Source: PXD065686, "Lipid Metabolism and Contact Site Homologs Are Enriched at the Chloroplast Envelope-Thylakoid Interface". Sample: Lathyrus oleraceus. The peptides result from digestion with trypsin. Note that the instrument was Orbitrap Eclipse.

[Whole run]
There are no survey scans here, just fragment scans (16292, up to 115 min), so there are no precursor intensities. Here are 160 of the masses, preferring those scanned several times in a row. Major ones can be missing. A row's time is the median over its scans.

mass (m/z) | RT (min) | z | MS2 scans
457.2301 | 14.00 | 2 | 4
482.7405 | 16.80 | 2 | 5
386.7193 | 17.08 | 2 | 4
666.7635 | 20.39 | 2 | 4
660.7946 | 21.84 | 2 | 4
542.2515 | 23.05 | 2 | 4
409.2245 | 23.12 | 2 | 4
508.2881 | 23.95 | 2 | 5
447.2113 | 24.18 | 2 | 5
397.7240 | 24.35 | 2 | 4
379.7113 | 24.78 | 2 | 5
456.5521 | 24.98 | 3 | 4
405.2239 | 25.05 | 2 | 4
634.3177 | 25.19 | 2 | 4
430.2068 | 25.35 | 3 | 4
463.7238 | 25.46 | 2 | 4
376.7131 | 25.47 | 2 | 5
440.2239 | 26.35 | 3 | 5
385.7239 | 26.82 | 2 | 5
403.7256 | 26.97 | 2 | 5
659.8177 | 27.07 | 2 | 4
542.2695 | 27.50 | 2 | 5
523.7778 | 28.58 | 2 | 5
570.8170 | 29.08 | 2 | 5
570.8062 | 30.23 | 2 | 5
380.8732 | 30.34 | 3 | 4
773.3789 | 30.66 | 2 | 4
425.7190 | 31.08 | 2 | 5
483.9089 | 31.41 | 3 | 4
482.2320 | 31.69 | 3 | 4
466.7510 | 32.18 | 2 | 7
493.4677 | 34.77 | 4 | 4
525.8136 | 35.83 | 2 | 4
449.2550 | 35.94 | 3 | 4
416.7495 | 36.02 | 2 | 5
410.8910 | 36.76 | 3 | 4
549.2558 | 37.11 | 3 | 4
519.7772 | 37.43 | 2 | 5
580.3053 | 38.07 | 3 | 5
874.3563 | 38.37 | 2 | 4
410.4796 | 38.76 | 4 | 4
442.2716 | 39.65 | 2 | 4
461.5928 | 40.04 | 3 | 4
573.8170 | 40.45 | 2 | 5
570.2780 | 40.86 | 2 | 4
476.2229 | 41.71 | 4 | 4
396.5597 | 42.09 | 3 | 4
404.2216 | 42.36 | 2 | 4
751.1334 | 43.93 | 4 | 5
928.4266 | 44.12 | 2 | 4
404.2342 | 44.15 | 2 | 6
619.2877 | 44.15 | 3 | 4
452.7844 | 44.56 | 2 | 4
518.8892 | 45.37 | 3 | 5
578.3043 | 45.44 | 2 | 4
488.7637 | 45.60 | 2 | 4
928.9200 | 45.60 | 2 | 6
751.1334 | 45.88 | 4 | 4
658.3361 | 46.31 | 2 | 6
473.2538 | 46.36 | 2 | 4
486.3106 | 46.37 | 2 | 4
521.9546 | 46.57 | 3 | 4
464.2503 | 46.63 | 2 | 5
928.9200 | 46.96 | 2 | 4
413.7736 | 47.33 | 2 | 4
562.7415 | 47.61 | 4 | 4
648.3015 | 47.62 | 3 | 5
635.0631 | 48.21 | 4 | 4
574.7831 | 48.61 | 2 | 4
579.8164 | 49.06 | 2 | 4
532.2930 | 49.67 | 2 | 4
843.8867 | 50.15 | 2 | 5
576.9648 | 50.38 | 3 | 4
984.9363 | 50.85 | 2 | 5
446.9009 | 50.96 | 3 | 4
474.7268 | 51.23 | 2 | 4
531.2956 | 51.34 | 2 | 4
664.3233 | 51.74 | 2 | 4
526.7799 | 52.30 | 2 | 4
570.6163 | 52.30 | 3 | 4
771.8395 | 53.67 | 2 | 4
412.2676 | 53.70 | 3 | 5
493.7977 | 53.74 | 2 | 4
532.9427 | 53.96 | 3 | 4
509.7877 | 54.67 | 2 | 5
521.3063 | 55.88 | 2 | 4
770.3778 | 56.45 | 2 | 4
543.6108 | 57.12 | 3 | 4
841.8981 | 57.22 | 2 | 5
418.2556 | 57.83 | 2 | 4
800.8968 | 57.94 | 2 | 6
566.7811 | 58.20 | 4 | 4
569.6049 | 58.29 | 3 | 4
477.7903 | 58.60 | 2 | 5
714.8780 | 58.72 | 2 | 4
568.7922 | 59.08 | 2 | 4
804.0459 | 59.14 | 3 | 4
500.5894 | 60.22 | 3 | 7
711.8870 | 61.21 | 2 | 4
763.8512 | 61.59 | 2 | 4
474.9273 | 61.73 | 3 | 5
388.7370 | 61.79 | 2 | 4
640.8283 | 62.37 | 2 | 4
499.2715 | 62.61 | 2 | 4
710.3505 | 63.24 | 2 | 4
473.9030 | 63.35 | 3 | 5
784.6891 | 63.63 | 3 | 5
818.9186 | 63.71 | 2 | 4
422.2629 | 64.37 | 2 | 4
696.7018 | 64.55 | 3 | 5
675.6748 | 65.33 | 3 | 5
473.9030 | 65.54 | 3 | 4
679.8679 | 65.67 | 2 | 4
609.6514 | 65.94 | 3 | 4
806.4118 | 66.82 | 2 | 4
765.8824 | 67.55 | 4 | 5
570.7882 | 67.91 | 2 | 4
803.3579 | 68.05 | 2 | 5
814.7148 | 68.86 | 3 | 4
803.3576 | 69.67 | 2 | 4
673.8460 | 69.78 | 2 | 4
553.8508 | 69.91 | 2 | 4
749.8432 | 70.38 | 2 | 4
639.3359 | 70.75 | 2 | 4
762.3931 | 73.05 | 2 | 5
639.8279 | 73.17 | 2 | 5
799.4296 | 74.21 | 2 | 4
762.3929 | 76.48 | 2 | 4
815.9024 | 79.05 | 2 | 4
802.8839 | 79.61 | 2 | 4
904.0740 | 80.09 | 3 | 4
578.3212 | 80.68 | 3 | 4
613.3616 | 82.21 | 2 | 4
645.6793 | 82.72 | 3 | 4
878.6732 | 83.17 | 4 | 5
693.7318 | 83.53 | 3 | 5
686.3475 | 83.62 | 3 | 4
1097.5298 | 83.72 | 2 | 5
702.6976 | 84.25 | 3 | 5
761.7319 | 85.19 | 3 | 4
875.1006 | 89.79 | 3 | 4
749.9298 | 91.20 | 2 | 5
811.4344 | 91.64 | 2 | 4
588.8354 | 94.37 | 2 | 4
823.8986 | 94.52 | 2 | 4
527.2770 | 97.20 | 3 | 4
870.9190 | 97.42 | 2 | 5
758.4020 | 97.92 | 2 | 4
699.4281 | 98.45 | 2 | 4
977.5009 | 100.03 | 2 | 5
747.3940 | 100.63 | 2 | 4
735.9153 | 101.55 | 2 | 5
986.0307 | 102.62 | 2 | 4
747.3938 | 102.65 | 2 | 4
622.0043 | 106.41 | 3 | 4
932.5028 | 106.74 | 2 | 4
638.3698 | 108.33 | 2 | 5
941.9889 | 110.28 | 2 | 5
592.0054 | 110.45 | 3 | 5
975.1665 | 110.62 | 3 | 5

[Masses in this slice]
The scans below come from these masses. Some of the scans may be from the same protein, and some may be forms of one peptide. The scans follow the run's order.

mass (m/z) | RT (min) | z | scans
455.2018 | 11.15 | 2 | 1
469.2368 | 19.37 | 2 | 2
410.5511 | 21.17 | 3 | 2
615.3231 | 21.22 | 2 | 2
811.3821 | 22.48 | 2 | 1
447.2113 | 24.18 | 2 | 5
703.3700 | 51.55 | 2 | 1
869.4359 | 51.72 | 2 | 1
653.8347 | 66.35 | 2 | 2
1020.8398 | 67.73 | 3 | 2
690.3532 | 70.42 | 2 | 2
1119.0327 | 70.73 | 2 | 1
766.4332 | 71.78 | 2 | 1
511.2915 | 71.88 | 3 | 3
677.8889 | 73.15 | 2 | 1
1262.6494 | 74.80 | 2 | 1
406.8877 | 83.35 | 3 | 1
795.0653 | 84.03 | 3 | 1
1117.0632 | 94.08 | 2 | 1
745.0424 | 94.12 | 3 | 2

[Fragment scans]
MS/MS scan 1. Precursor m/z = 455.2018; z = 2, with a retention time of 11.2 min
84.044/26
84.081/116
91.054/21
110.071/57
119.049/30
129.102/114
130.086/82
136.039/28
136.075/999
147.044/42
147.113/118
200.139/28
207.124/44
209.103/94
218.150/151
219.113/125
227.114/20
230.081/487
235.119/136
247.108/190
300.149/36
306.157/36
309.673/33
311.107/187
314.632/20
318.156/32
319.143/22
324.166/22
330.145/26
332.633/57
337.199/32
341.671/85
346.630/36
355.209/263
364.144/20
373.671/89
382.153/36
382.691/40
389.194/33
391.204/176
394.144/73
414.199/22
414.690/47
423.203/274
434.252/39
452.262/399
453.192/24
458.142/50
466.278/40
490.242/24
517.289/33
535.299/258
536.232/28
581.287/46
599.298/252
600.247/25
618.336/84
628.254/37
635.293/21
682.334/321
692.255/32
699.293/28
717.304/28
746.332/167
Annotated peaks: 147.113 y1, 218.150 y2, 355.209 y3, 452.262 y4, 599.298 y5, 300.149 y5++, 746.332 y6, 373.671 y6++, 311.107 b2, 458.142 b3, 692.255 b5, 346.630 b5++, 382.153 b6++, 129.102 y1-H2O, 130.086 y1-NH3, 200.139 y2-H2O, 337.199 y3-H2O, 434.252 y4-H2O, 535.299 y5-CH4SO, 682.334 y6-CH4SO, 341.671 y6-CH4SO++, 247.108 b2-CH4SO, 394.144 b3-CH4SO, 628.254 b5-CH4SO, 699.293 b6-CH4SO, 423.203 parent-CH4SO++, 207.124 int PH-CO, 209.103 int HA, 235.119 int PH, 306.157 int PHA, 453.192 int M(+15.99)PHA, 84.081 Imm-K-NH3, 110.071 Imm-H, 136.075 Imm-Y
Call: YM(+15.99)M(+15.99)PHAK, near certain

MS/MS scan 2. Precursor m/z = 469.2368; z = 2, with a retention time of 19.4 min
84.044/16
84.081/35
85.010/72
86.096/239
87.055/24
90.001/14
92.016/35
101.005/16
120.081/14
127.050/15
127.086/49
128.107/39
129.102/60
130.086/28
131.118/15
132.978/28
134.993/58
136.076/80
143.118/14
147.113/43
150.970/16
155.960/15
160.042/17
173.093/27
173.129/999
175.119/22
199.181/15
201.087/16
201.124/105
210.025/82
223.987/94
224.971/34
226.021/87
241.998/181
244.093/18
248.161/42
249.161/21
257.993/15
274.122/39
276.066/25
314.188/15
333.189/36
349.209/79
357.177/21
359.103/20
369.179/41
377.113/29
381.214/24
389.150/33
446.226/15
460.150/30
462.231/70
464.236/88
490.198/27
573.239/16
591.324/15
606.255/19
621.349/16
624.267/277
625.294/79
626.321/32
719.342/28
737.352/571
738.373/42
Annotated peaks: 147.113 y1, 248.161 y2, 349.209 y3, 464.236 y4, 624.267 y5, 737.352 y6, 369.179 y6++, 201.124 b2, 129.102 y1-H2O, 130.086 y1-NH3, 446.226 y4-H2O, 606.255 y5-H2O, 719.342 y6-H2O, 173.129 a2, 274.122 int IC(+57.02), 276.066 int C(+57.02)D, 359.103 int C(+57.02)DT-H2O, 377.113 int C(+57.02)DT, 389.150 int IC(+57.02)D, 490.198 int IC(+57.02)DT, 84.081 Imm-K-NH3, 86.096 Imm-L/I
Call: SIIC(+57.02)DTTK, near certain

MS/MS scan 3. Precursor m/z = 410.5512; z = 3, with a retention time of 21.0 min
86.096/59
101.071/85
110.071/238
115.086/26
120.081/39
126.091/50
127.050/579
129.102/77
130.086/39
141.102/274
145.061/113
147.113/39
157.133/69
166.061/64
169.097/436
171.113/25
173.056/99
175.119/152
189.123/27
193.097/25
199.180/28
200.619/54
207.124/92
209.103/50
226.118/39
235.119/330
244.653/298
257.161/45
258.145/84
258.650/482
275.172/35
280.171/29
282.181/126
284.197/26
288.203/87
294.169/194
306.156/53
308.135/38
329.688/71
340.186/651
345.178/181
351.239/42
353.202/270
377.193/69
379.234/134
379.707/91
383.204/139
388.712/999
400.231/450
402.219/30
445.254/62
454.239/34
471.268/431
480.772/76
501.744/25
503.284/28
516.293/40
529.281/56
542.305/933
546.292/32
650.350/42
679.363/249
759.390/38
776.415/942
Annotated peaks: 175.119 y1, 400.231 y3, 200.619 y3++, 471.268 y4, 542.305 y5, 679.363 y6, 340.186 y6++, 776.415 y7, 388.712 y7++, 445.254 y8++, 480.772 y9++, 353.202 y10+++, 173.056 b2, 383.204 y3-NH3, 454.239 y4-NH3, 145.061 a2, 141.102 int PA-CO, 169.097 int PA, 207.124 int PH-CO, 209.103 int HA, 226.118 int PQ, 235.119 int PH, 282.181 int PAI, 306.156 int PHA, 377.193 int PHAA, 379.234 int PAIP, 516.293 int PAIPH, 86.096 Imm-L/I, 101.071 Imm-Q, 110.071 Imm-H
Call: GDPAIPHAAPQR, near certain

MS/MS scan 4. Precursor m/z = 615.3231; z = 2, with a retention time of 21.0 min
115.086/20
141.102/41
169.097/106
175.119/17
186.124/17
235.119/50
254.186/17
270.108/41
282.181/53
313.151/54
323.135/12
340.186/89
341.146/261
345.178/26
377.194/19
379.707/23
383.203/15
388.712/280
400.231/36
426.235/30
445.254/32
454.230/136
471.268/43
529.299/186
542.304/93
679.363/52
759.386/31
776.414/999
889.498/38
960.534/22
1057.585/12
The same neutral mass as scan 3, at another charge and at about the same time. Shared peaks include scan 3's y3, y4, y5, y6, y6++, y7, y7++ and y8++.
Annotated peaks: 175.119 y1, 400.231 y3, 471.268 y4, 542.304 y5, 679.363 y6, 340.186 y6++, 776.414 y7, 388.712 y7++, 889.498 y8, 445.254 y8++, 960.534 y9, 1057.585 y10, 529.299 y10++, 270.108 b3, 341.146 b4, 454.230 b5, 383.203 y3-NH3, 323.135 b4-H2O, 313.151 a4, 426.235 a5, 141.102 int PA-CO, 169.097 int PA, 235.119 int PH, 282.181 int PAI, 377.194 int PHAA
Call: GDPAIPHAAPQR, near certain

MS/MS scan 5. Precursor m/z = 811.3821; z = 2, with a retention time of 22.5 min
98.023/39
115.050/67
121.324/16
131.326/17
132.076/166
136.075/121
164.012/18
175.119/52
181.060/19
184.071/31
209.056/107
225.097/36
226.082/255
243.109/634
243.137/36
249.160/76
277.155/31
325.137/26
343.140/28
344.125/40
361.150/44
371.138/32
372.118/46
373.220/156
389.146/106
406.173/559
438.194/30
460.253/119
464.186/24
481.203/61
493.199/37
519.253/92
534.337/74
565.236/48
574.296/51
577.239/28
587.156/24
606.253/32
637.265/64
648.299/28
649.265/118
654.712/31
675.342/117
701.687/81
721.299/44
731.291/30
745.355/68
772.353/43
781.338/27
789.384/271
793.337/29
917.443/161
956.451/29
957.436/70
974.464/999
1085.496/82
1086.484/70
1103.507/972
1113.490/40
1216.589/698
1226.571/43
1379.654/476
Annotated peaks: 175.119 y1, 373.220 y3, 460.253 y4, 574.296 y5, 675.342 y6, 789.384 y7, 917.443 y8, 974.464 y9, 1103.507 y10, 1216.589 y11, 1379.654 y12, 243.109 b2, 406.173 b3, 519.253 b4, 648.299 b5, 772.353 y7-NH3, 956.451 y9-H2O, 957.436 y9-NH3, 1085.496 y10-H2O, 1086.484 y10-NH3, 745.355 y13-H2O++, 225.097 b2-H2O, 226.082 b2-NH3, 389.146 b3-NH3, 249.160 int YL-CO, 277.155 int YL, 136.075 Imm-Y
Call: NQYLEGQNTNSPTR, near certain

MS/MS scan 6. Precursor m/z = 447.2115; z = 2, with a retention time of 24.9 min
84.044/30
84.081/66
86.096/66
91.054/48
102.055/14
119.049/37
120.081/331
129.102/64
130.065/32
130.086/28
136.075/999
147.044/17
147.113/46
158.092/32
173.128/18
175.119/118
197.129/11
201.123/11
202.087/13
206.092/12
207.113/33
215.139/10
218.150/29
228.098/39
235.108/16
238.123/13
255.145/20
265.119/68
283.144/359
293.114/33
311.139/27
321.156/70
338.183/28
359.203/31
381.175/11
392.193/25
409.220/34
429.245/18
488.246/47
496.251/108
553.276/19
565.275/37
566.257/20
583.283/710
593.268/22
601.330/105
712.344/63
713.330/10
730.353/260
Annotated peaks: 175.119 y1, 338.183 y2, 409.220 y3, 496.251 y4, 583.283 y5, 730.353 y6, 311.139 b2, 158.092 y1-NH3, 321.156 y2-NH3, 392.193 y3-NH3, 565.275 y5-H2O, 566.257 y5-NH3, 712.344 y6-H2O, 713.330 y6-NH3, 283.144 a2, 207.113 int FS-CO, 235.108 int FS, 120.081 Imm-F, 136.075 Imm-Y
Call: YFSSAYR, near certain

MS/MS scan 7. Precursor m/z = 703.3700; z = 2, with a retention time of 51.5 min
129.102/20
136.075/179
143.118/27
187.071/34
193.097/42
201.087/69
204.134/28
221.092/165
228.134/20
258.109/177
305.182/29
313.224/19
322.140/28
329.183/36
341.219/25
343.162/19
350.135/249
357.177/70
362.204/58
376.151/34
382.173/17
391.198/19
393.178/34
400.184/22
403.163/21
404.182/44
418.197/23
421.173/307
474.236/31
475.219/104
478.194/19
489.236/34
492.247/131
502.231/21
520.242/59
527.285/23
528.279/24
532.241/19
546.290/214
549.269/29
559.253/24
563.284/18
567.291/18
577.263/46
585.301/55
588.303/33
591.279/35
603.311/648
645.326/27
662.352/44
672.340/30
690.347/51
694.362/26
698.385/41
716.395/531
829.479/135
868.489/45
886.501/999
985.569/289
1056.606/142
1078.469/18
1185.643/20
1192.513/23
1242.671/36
Annotated peaks: 204.134 y2, 305.182 y3, 362.204 y4, 546.290 y6, 603.311 y7, 716.395 y8, 829.479 y9, 886.501 y10, 985.569 y11, 1056.606 y12, 1185.643 y13, 1242.671 y14, 221.092 b2, 350.135 b3, 421.173 b4, 520.242 b5, 577.263 b6, 690.347 b7, 129.102 y1-H2O, 528.279 y6-H2O, 585.301 y7-H2O, 698.385 y8-H2O, 868.489 y10-H2O, 403.163 b4-H2O, 502.231 b5-H2O, 559.253 b6-H2O, 672.340 b7-H2O, 193.097 a2, 322.140 a3, 393.178 a4, 492.247 a5, 549.269 a6, 662.352 a7, 694.362 parent-H2O++, 187.071 int GE, 201.087 int EA, 228.134 int AVG, 258.109 int GEA, 341.219 int AVGI, 343.162 int PSGT, 357.177 int GEAV, 400.184 int PSGTG, 136.075 Imm-Y
Call: YGEAVGIIGPSGTGK, near certain

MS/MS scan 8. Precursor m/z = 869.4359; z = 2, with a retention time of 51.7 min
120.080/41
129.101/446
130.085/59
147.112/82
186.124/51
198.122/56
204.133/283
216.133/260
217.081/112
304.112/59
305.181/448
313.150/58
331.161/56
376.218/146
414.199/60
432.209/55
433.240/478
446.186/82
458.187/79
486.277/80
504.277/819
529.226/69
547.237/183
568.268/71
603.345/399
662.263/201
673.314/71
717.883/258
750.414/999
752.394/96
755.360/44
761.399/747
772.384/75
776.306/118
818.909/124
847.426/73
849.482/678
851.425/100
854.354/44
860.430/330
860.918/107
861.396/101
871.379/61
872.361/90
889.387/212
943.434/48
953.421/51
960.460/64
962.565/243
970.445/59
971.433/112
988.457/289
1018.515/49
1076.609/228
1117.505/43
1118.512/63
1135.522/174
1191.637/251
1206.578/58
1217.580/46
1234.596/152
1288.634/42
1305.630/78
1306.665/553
Annotated peaks: 147.112 y1, 204.133 y2, 305.181 y3, 376.218 y4, 433.240 y5, 504.277 y6, 603.345 y7, 750.414 y8, 849.482 y9, 962.565 y10, 1076.609 y11, 1191.637 y12, 1306.665 y13, 717.883 y14++, 761.399 y15++, 818.909 y16++, 217.081 b2, 304.112 b3, 432.209 b4, 547.237 b5, 662.263 b6, 776.306 b7, 889.387 b8, 988.457 b9, 1135.522 b10, 568.268 b10++, 1234.596 b11, 1305.630 b12, 129.101 y1-H2O, 130.085 y1-NH3, 186.124 y2-H2O, 752.394 y15-H2O++, 414.199 b4-H2O, 529.226 b5-H2O, 871.379 b8-H2O, 872.361 b8-NH3, 970.445 b9-H2O, 971.433 b9-NH3, 1117.505 b10-H2O, 1217.580 b11-NH3, 673.314 b13-NH3++, 861.396 a8, 960.460 a9, 860.430 parent-H2O++, 860.918 parent-NH3++, 198.122 int SK-H2O, 216.133 int SK, 313.150 int DSK-H2O, 331.161 int DSK, 446.186 int DSKD, 458.187 int DDNL, 120.080 Imm-F
Call: TDSKDDNLVFVAGATGK, near certain

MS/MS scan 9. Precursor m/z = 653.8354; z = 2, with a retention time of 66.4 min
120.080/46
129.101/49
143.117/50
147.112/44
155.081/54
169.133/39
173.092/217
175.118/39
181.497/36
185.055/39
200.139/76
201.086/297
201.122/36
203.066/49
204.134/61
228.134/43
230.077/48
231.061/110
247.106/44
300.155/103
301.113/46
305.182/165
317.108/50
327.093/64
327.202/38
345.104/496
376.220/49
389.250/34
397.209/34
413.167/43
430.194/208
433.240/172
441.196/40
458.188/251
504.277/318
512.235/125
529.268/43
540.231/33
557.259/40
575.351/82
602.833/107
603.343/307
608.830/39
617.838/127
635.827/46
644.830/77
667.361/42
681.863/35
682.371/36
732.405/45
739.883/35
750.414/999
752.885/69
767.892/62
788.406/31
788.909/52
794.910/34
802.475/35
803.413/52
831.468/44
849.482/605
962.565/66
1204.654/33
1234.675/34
Relative to scan 8, this peptide measures about 431.20 Da lighter. Recurring here: scan 8's y3, y4, y5, y6, y7, y8, y9 and y10. Moved by the same mass: scan 8's b6 to 231.061 (b2 here), b7 to 345.104 (b3 here), b8 to 458.188 (b4 here), b9 to 557.259 (b5 here).
Annotated peaks: 147.112 y1, 204.134 y2, 305.182 y3, 376.220 y4, 433.240 y5, 504.277 y6, 603.343 y7, 750.414 y8, 849.482 y9, 962.565 y10, 231.061 b2, 345.104 b3, 458.188 b4, 557.259 b5, 129.101 y1-H2O, 732.405 y8-H2O, 831.468 y9-H2O, 327.093 b3-H2O, 540.231 b5-NH3, 203.066 a2, 317.108 a3, 430.194 a4, 644.830 parent-H2O++, 155.081 int AT-H2O, 173.092 int AT, 200.139 int NL-CO, 228.134 int NL, 230.077 int DN, 327.202 int NLV, 120.080 Imm-F
Call: DDNLVFVAGATGK, near certain

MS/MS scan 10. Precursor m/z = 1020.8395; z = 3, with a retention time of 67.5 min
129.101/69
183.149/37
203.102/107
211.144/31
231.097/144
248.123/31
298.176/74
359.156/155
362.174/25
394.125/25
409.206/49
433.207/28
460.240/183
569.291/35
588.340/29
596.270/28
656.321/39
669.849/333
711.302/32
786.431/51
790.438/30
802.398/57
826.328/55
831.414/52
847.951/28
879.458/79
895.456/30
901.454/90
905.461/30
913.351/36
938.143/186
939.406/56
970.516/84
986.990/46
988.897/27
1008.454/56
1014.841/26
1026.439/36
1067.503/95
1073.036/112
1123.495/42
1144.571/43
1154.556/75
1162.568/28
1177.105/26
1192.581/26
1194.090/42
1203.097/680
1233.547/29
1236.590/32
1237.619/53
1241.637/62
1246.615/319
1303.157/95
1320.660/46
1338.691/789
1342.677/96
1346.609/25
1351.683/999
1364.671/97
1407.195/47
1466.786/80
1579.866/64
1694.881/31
Annotated peaks: 460.240 y4, 588.340 y5, 786.431 y7, 970.516 y9, 1144.571 y11, 1241.637 y12, 1338.691 y13, 669.849 y13++, 1466.786 y14, 1579.866 y15, 790.438 y15++, 1694.881 y16, 847.951 y16++, 905.461 y17++, 986.990 y18++, 1073.036 y20++, 1154.556 y21++, 1203.097 y22++, 1246.615 y23++, 1303.157 y24++, 1351.683 y25++, 901.454 y25+++, 231.097 b2, 359.156 b3, 569.291 b5, 656.321 b6, 129.101 y1-H2O, 1320.660 y13-H2O, 1194.090 y22-H2O++, 1237.619 y23-H2O++, 1342.677 y25-H2O++, 1407.195 y26-NH3++, 203.102 a2, 1014.841 parent-H2O+++, 183.149 int PL-CO, 211.144 int PL, 298.176 int PLS, 394.125 int YDD, 433.207 int PYTA, 596.270 int PYTAY, 711.302 int PYTAYD
Call: TEQPLSPYTAYDDLKPPSSPSPTKPSEK, near certain

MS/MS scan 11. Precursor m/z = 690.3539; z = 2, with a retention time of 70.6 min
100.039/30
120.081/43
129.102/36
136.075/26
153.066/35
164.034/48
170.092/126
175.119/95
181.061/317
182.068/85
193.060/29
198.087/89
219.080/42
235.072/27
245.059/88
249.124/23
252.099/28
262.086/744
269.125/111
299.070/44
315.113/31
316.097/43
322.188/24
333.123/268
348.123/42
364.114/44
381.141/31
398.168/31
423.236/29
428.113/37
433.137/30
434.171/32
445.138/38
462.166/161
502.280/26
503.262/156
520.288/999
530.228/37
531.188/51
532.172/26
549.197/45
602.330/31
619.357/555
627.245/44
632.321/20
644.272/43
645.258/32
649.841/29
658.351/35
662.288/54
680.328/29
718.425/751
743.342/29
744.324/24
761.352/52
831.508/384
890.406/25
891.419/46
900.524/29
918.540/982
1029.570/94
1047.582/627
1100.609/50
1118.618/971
Annotated peaks: 175.119 y1, 322.188 y2, 423.236 y3, 520.288 y4, 619.357 y5, 718.425 y6, 831.508 y7, 918.540 y8, 1047.582 y9, 1118.618 y10, 262.086 b2, 333.123 b3, 462.166 b4, 549.197 b5, 662.288 b6, 761.352 b7, 502.280 y4-H2O, 503.262 y4-NH3, 602.330 y5-NH3, 900.524 y8-H2O, 1029.570 y9-H2O, 1100.609 y10-H2O, 198.087 b2-CH4SO, 245.059 b2-NH3, 269.125 b3-CH4SO, 315.113 b3-H2O, 316.097 b3-NH3, 398.168 b4-CH4SO, 445.138 b4-NH3, 531.188 b5-H2O, 532.172 b5-NH3, 644.272 b6-H2O, 645.258 b6-NH3, 743.342 b7-H2O, 744.324 b7-NH3, 434.171 a4, 658.351 parent-CH4SO++, 219.080 int M(+15.99)A, 249.124 int TF, 348.123 int M(+15.99)AE, 120.081 Imm-F
Call: NM(+15.99)AESLVVPTFR, near certain

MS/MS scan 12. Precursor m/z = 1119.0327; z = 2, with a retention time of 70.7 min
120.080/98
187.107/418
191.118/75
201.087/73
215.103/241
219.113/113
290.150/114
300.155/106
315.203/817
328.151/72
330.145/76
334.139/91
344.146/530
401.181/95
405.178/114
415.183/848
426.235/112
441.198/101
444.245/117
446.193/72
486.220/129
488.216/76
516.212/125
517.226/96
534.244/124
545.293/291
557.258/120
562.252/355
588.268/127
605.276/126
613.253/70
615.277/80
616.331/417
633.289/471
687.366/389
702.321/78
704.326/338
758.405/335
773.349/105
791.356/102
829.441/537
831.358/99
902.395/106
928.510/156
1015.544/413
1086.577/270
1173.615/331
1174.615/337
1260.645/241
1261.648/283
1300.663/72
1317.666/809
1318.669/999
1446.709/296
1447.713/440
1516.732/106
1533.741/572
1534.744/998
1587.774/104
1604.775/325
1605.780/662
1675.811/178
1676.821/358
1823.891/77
Annotated peaks: 315.203 y3, 444.245 y4, 545.293 y5, 616.331 y6, 687.366 y7, 758.405 y8, 829.441 y9, 928.510 y10, 1015.544 y11, 1086.577 y12, 1173.615 y13, 1260.645 y14, 1317.666 y15, 1446.709 y16, 1533.741 y17, 1604.775 y18, 1675.811 y19, 215.103 b2, 344.146 b3, 415.183 b4, 562.252 b5, 633.289 b6, 704.326 b7, 791.356 b8, 426.235 y4-H2O, 615.277 b6-H2O, 773.349 b8-H2O, 902.395 b9-H2O, 187.107 a2, 191.118 int AF-CO, 201.087 int EA, 219.113 int AF, 290.150 int AFA, 300.155 int VEA, 328.151 int TEP, 120.080 Imm-F, 1174.615 y13 13C, 1261.648 y14 13C, 1318.669 y15 13C, 1447.713 y16 13C, 1534.744 y17 13C
Call: DVEAFAASEGSSASVAAAATEPAK, near certain

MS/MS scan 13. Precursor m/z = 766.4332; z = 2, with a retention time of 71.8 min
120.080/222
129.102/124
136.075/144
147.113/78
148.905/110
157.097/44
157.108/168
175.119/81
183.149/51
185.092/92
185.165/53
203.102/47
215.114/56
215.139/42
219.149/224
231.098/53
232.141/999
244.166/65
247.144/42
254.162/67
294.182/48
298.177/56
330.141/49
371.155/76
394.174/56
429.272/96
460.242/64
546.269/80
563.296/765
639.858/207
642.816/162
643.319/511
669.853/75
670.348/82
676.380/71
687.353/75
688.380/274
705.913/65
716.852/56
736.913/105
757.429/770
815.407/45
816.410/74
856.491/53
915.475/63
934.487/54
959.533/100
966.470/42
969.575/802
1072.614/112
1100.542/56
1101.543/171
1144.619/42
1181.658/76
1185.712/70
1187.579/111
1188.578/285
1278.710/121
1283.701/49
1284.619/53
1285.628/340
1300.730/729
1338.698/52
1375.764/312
Annotated peaks: 175.119 y1, 232.141 y2, 856.491 y8, 969.575 y9, 1181.658 y11, 1278.710 y12, 639.858 y12++, 1375.764 y13, 688.380 y13++, 254.162 b2, 563.296 b5, 676.380 b6, 959.533 b9, 1072.614 b10, 1185.712 b11, 1300.730 b12, 157.108 y1-H2O, 215.114 y2-NH3, 330.141 y3-NH3, 546.269 b5-NH3, 1283.701 b12-NH3, 757.429 parent-H2O++, 157.097 int PS-CO, 185.092 int PS, 298.177 int LPS
Call: RPPPDLPSVLLDGR, near certain

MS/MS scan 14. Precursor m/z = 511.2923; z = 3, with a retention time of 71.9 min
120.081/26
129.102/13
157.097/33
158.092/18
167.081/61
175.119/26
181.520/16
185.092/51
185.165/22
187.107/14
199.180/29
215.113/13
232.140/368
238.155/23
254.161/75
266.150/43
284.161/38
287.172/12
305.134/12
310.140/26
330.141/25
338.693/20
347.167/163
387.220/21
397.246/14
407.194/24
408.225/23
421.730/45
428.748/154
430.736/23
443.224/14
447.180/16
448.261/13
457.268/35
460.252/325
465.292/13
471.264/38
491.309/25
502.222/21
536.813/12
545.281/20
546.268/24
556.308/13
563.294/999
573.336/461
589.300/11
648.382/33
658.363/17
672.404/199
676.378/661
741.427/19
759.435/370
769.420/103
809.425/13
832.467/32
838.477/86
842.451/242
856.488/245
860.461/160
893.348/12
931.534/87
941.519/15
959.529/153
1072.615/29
The same neutral mass as scan 13, at another charge and at about the same time. Shared peaks include that scan's b2, b5, b6, b9, b10, y1, y2 and y8.
Annotated peaks: 175.119 y1, 232.140 y2, 347.167 y3, 460.252 y4, 573.336 y5, 287.172 y5++, 672.404 y6, 759.435 y7, 856.488 y8, 428.748 y8++, 254.161 b2, 563.294 b5, 676.378 b6, 338.693 b6++, 387.220 b7++, 860.461 b8, 430.736 b8++, 959.529 b9, 1072.615 b10, 536.813 b10++, 158.092 y1-NH3, 215.113 y2-NH3, 330.141 y3-NH3, 443.224 y4-NH3, 556.308 y5-NH3, 741.427 y7-H2O, 838.477 y8-H2O, 545.281 b5-H2O, 546.268 b5-NH3, 658.363 b6-H2O, 842.451 b8-H2O, 421.730 b8-H2O++, 941.519 b9-H2O, 471.264 b9-H2O++, 648.382 a6, 832.467 a8, 931.534 a9, 157.097 int PS-CO, 167.081 int PS-H2O, 185.092 int PS, 187.107 int SV, 266.150 int PSV-H2O, 284.161 int PSV, 310.140 int PPD, 397.246 int LPSV, 407.194 int PPPD
Call: RPPPDLPSVLLDGR, near certain

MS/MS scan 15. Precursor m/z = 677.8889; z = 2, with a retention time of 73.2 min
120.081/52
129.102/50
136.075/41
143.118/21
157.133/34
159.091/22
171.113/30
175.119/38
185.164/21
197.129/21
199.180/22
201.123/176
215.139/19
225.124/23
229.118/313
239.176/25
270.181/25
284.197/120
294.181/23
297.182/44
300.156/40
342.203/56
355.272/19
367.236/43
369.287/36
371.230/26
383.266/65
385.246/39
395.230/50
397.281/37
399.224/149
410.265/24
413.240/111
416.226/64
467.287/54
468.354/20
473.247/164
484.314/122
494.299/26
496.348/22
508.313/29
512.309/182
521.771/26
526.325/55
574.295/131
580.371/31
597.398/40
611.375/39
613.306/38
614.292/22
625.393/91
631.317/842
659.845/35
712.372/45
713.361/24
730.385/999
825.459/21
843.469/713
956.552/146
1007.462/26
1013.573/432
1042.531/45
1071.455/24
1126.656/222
Annotated peaks: 175.119 y1, 416.226 y4, 473.247 y5, 574.295 y6, 631.317 y7, 730.385 y8, 843.469 y9, 956.552 y10, 1013.573 y11, 1126.656 y12, 229.118 b2, 342.203 b3, 399.224 b4, 512.309 b5, 625.393 b6, 613.306 y7-H2O, 614.292 y7-NH3, 712.372 y8-H2O, 713.361 y8-NH3, 825.459 y9-H2O, 494.299 b5-H2O, 201.123 a2, 371.230 a4, 484.314 a5, 597.398 a6, 143.118 int LG-CO, 171.113 int LG, 270.181 int IVG, 284.197 int LGL, 300.156 int ELG, 383.266 int GLIV, 397.281 int LGLI, 413.240 int ELGL
Call: VELGLIVGTGPSGR, near certain

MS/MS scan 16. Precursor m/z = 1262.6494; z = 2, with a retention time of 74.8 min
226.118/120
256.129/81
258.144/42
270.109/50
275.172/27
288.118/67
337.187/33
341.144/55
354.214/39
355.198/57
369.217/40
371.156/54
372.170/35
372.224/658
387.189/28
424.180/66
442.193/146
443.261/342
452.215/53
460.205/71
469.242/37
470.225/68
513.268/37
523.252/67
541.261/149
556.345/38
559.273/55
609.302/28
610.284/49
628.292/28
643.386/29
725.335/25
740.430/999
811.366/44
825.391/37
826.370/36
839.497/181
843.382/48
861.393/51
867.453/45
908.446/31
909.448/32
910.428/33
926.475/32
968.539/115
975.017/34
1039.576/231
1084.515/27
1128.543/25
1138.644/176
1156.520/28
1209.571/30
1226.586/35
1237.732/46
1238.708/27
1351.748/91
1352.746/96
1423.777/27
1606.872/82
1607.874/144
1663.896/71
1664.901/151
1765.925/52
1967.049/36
Annotated peaks: 275.172 y2, 372.224 y3, 443.261 y4, 556.345 y5, 740.430 y7, 839.497 y8, 968.539 y9, 1039.576 y10, 1138.644 y11, 1351.748 y13, 1606.872 y16, 1663.896 y17, 288.118 b3, 460.205 b5, 559.273 b6, 861.393 b9, 258.144 y2-NH3, 354.214 y3-H2O, 355.198 y3-NH3, 270.109 b3-H2O, 341.144 b4-H2O, 442.193 b5-H2O, 541.261 b6-H2O, 628.292 b7-H2O, 843.382 b9-H2O, 1156.520 b13-NH3, 226.118 int PQ, 256.129 int TGP, 469.242 int PSANV, 1352.746 y13 13C, 1607.874 y16 13C
Call: ADTATVSNTGPSANVVAEVPSIAPQK, near certain

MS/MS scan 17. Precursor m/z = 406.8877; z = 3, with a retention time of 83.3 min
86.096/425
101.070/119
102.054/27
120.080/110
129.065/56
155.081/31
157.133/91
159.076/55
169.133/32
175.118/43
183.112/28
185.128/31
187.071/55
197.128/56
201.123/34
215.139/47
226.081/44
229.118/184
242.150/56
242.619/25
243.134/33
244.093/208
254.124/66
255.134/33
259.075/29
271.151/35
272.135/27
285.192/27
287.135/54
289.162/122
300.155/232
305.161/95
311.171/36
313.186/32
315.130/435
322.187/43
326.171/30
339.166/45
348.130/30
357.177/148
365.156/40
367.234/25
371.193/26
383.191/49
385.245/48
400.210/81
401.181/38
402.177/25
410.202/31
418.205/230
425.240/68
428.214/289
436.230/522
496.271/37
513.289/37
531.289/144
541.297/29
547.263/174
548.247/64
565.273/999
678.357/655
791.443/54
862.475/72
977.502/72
Annotated peaks: 322.187 y2, 436.230 y3, 565.273 y4, 678.357 y5, 791.443 y6, 862.475 y7, 977.502 y8, 129.065 b2, 242.150 b3, 357.177 b4, 428.214 b5, 541.297 b6, 305.161 y2-NH3, 547.263 y4-H2O, 548.247 y4-NH3, 339.166 b4-H2O, 410.202 b5-H2O, 101.070 a2, 157.133 int AI-CO, 159.076 int DA-CO, 185.128 int AI, 187.071 int DA, 201.123 int ID-CO, 215.139 int IE-CO, 226.081 int EN-H2O, 229.118 int ID, 243.134 int IE, 244.093 int EN, 271.151 int NR, 300.155 int AID, 371.193 int AIDA, 86.096 Imm-L/I, 102.054 Imm-E, 120.080 Imm-F
Call: GAIDAIIENRF, near certain

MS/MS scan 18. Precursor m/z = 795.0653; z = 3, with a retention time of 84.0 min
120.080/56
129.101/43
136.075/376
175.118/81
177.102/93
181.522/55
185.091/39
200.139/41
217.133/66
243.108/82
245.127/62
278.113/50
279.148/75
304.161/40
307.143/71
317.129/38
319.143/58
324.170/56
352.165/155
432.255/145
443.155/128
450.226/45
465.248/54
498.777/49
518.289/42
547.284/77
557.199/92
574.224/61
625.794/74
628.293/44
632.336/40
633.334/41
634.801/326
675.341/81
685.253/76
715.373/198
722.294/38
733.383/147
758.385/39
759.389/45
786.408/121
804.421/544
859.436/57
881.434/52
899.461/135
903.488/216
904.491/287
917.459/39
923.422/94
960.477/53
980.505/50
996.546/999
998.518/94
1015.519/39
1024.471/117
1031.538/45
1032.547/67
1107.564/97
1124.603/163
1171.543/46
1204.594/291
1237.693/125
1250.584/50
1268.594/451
Annotated peaks: 175.118 y1, 432.255 y4, 547.284 y5, 675.341 y6, 923.422 y8, 1024.471 y9, 1171.543 y10, 1268.594 y11, 634.801 y11++, 759.389 b8, 917.459 b10, 245.127 y2-NH3, 960.477 y9-CH4SO, 1204.594 y11-CH4SO, 1250.584 y11-H2O, 625.794 y11-H2O++, 185.091 b2-H2O, 628.293 b7-H2O, 998.518 b11-H2O, 120.080 Imm-F
Call: TTASGVELGTVVPFTTM(+15.99)QN(+0.98)AVSR, very likely

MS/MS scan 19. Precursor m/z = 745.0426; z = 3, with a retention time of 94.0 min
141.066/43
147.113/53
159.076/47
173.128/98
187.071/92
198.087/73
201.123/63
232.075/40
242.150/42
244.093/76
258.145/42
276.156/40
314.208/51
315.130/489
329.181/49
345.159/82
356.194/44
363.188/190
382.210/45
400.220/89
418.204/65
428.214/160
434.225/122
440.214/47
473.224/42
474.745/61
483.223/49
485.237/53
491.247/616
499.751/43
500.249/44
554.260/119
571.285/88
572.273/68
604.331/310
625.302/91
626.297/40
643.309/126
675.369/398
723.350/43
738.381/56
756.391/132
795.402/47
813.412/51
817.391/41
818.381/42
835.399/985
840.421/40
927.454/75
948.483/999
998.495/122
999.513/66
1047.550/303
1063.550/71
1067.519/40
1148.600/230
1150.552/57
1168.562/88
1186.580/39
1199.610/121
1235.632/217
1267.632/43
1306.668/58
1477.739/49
Annotated peaks: 147.113 y1, 276.156 y2, 363.188 y3, 434.225 y4, 491.247 y5, 604.331 y6, 675.369 y7, 835.399 y8, 418.204 y8++, 948.483 y9, 474.745 y9++, 1047.550 y10, 1148.600 y11, 1235.632 y12, 1306.668 y13, 1477.739 y15, 187.071 b2, 315.130 b3, 428.214 b4, 485.237 b5, 572.273 b6, 643.309 b7, 756.391 b8, 813.412 b9, 927.454 b10, 998.495 b11, 1186.580 b13, 258.145 y2-H2O, 329.181 y7-H2O++, 817.391 y8-H2O, 554.260 b6-H2O, 738.381 b8-H2O, 795.402 b9-H2O, 1067.519 b12-H2O, 1168.562 b13-H2O, 1267.632 b14-H2O, 159.076 a2, 400.220 a4, 173.128 int TV-CO, 201.123 int TV, 232.075 int C(+57.02)A, 242.150 int QI, 244.093 int DQ, 314.208 int TVI, 345.159 int IC(+57.02)A, 356.194 int ALGN
Call: ADQIGSALGNASTVIC(+57.02)AIGASEK, near certain

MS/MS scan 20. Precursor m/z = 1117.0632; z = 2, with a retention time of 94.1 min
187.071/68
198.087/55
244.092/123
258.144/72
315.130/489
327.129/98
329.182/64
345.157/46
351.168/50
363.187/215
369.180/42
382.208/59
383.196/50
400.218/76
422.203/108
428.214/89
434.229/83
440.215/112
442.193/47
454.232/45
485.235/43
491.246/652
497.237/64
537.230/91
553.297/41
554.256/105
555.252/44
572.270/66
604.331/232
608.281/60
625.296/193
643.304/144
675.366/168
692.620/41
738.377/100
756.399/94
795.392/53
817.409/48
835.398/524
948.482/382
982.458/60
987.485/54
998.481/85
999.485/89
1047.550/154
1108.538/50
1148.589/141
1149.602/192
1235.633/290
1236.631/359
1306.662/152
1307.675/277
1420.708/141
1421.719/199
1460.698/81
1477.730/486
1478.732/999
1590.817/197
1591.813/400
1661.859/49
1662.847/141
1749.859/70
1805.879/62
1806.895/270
Same neutral mass as scan 19, in a different charge state and at about the same time. Recurring here: scan 19's y7, y8, y9, y10, y11, y12, y13 and y15.
Annotated peaks: 363.187 y3, 434.229 y4, 491.246 y5, 604.331 y6, 675.366 y7, 835.398 y8, 948.482 y9, 1047.550 y10, 1148.589 y11, 1235.633 y12, 1306.662 y13, 1420.708 y14, 1477.730 y15, 1590.817 y16, 1661.859 y17, 187.071 b2, 315.130 b3, 428.214 b4, 485.235 b5, 572.270 b6, 643.304 b7, 998.481 b11, 258.144 y2-H2O, 1460.698 y15-NH3, 554.256 b6-H2O, 625.296 b7-H2O, 738.377 b8-H2O, 795.392 b9-H2O, 400.218 a4, 1108.538 parent-NH3++, 244.092 int DQ, 329.182 int IGSA, 345.157 int IC(+57.02)A, 999.485 b11 13C, 1236.631 y12 13C, 1421.719 y14 13C
Call: ADQIGSALGNASTVIC(+57.02)AIGASEK, near certain

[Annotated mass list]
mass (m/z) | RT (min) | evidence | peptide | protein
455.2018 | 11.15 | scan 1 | YM(+15.99)M(+15.99)PHAK | ATP-dependent Clp protease proteolytic subunit (A0A9D5AWC5)
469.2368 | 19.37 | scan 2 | SIIC(+57.02)DTTK | Protein TRIGALACTOSYLDIACYLGLYCEROL 3 (A0A9D4XVZ3)
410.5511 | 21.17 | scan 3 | GDPAIPHAAPQR | Uncharacterized protein (A0A9D5A582)
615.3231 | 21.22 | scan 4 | GDPAIPHAAPQR | Uncharacterized protein (A0A9D5A582)
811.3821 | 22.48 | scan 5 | NQYLEGQNTNSPTR | Protein kinase domain-containing protein (A0A9D4W3U7)
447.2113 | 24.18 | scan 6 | YFSSAYR | Uncharacterized protein (A0A9D5A582)
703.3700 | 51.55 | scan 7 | YGEAVGIIGPSGTGK | Protein TRIGALACTOSYLDIACYLGLYCEROL 3 (A0A9D4XVZ3)
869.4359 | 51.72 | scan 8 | TDSKDDNLVFVAGATGK | TIC62
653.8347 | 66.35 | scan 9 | DDNLVFVAGATGK | TIC62
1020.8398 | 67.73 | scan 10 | TEQPLSPYTAYDDLKPPSSPSPTKPSEK | TIC62
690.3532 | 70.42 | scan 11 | NM(+15.99)AESLVVPTFR | Dihydrolipoamide acetyltransferase component of pyruvate dehydrogenase complex (A0A9D5A927)
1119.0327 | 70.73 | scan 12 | DVEAFAASEGSSASVAAAATEPAK | Dihydrolipoamide acetyltransferase component of pyruvate dehydrogenase complex (A0A9D5A927)
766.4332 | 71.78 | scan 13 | RPPPDLPSVLLDGR | ATP-dependent Clp protease proteolytic subunit (A0A9D5AWC5)
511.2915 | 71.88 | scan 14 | RPPPDLPSVLLDGR | ATP-dependent Clp protease proteolytic subunit (A0A9D5AWC5)
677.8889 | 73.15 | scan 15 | VELGLIVGTGPSGR | Dihydrolipoamide acetyltransferase component of pyruvate dehydrogenase complex (A0A9D5A927)
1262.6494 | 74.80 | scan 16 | ADTATVSNTGPSANVVAEVPSIAPQK | TIC62
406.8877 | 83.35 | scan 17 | GAIDAIIENRF | ATP-dependent Clp protease proteolytic subunit (A0A9D5AWC5)
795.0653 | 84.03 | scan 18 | TTASGVELGTVVPFTTM(+15.99)QN(+0.98)AVSR | Dihydrolipoamide acetyltransferase component of pyruvate dehydrogenase complex (A0A9D5A927)
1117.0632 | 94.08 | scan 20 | ADQIGSALGNASTVIC(+57.02)AIGASEK | TIC62
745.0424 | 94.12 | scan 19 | ADQIGSALGNASTVIC(+57.02)AIGASEK | TIC62

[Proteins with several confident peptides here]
- Scans 1, 13, 14 and 17: 3 peptides of ATP-dependent Clp protease proteolytic subunit (KIW84_030541, A0A9D5AWC5). These scans cover residues 113-126, 220-226 and 319-329 of its 329 residues.
- Scans 2 and 7: 2 peptides of Protein TRIGALACTOSYLDIACYLGLYCEROL 3 (KIW84_033443, A0A9D4XVZ3). These scans cover residues 111-125 and 235-242 of its 347 residues.
- Scans 3, 4 and 6: 2 peptides of Uncharacterized protein (KIW84_061989, A0A9D5A582). These scans cover residues 4-22 of its 100 residues.
- Scans 8, 9, 10, 16, 19 and 20: 5 peptides of Protein TIC 62, chloroplastic (TIC62, Q8SKU2). These scans cover residues 83-99, 160-182, 349-374 and 384-411 of its 534 residues.
- Scans 11, 12, 15 and 18: 4 peptides of Dihydrolipoamide acetyltransferase component of pyruvate dehydrogenase complex (KIW84_065047, A0A9D5A927). These scans cover residues 195-208 and 213-271 of its 466 residues.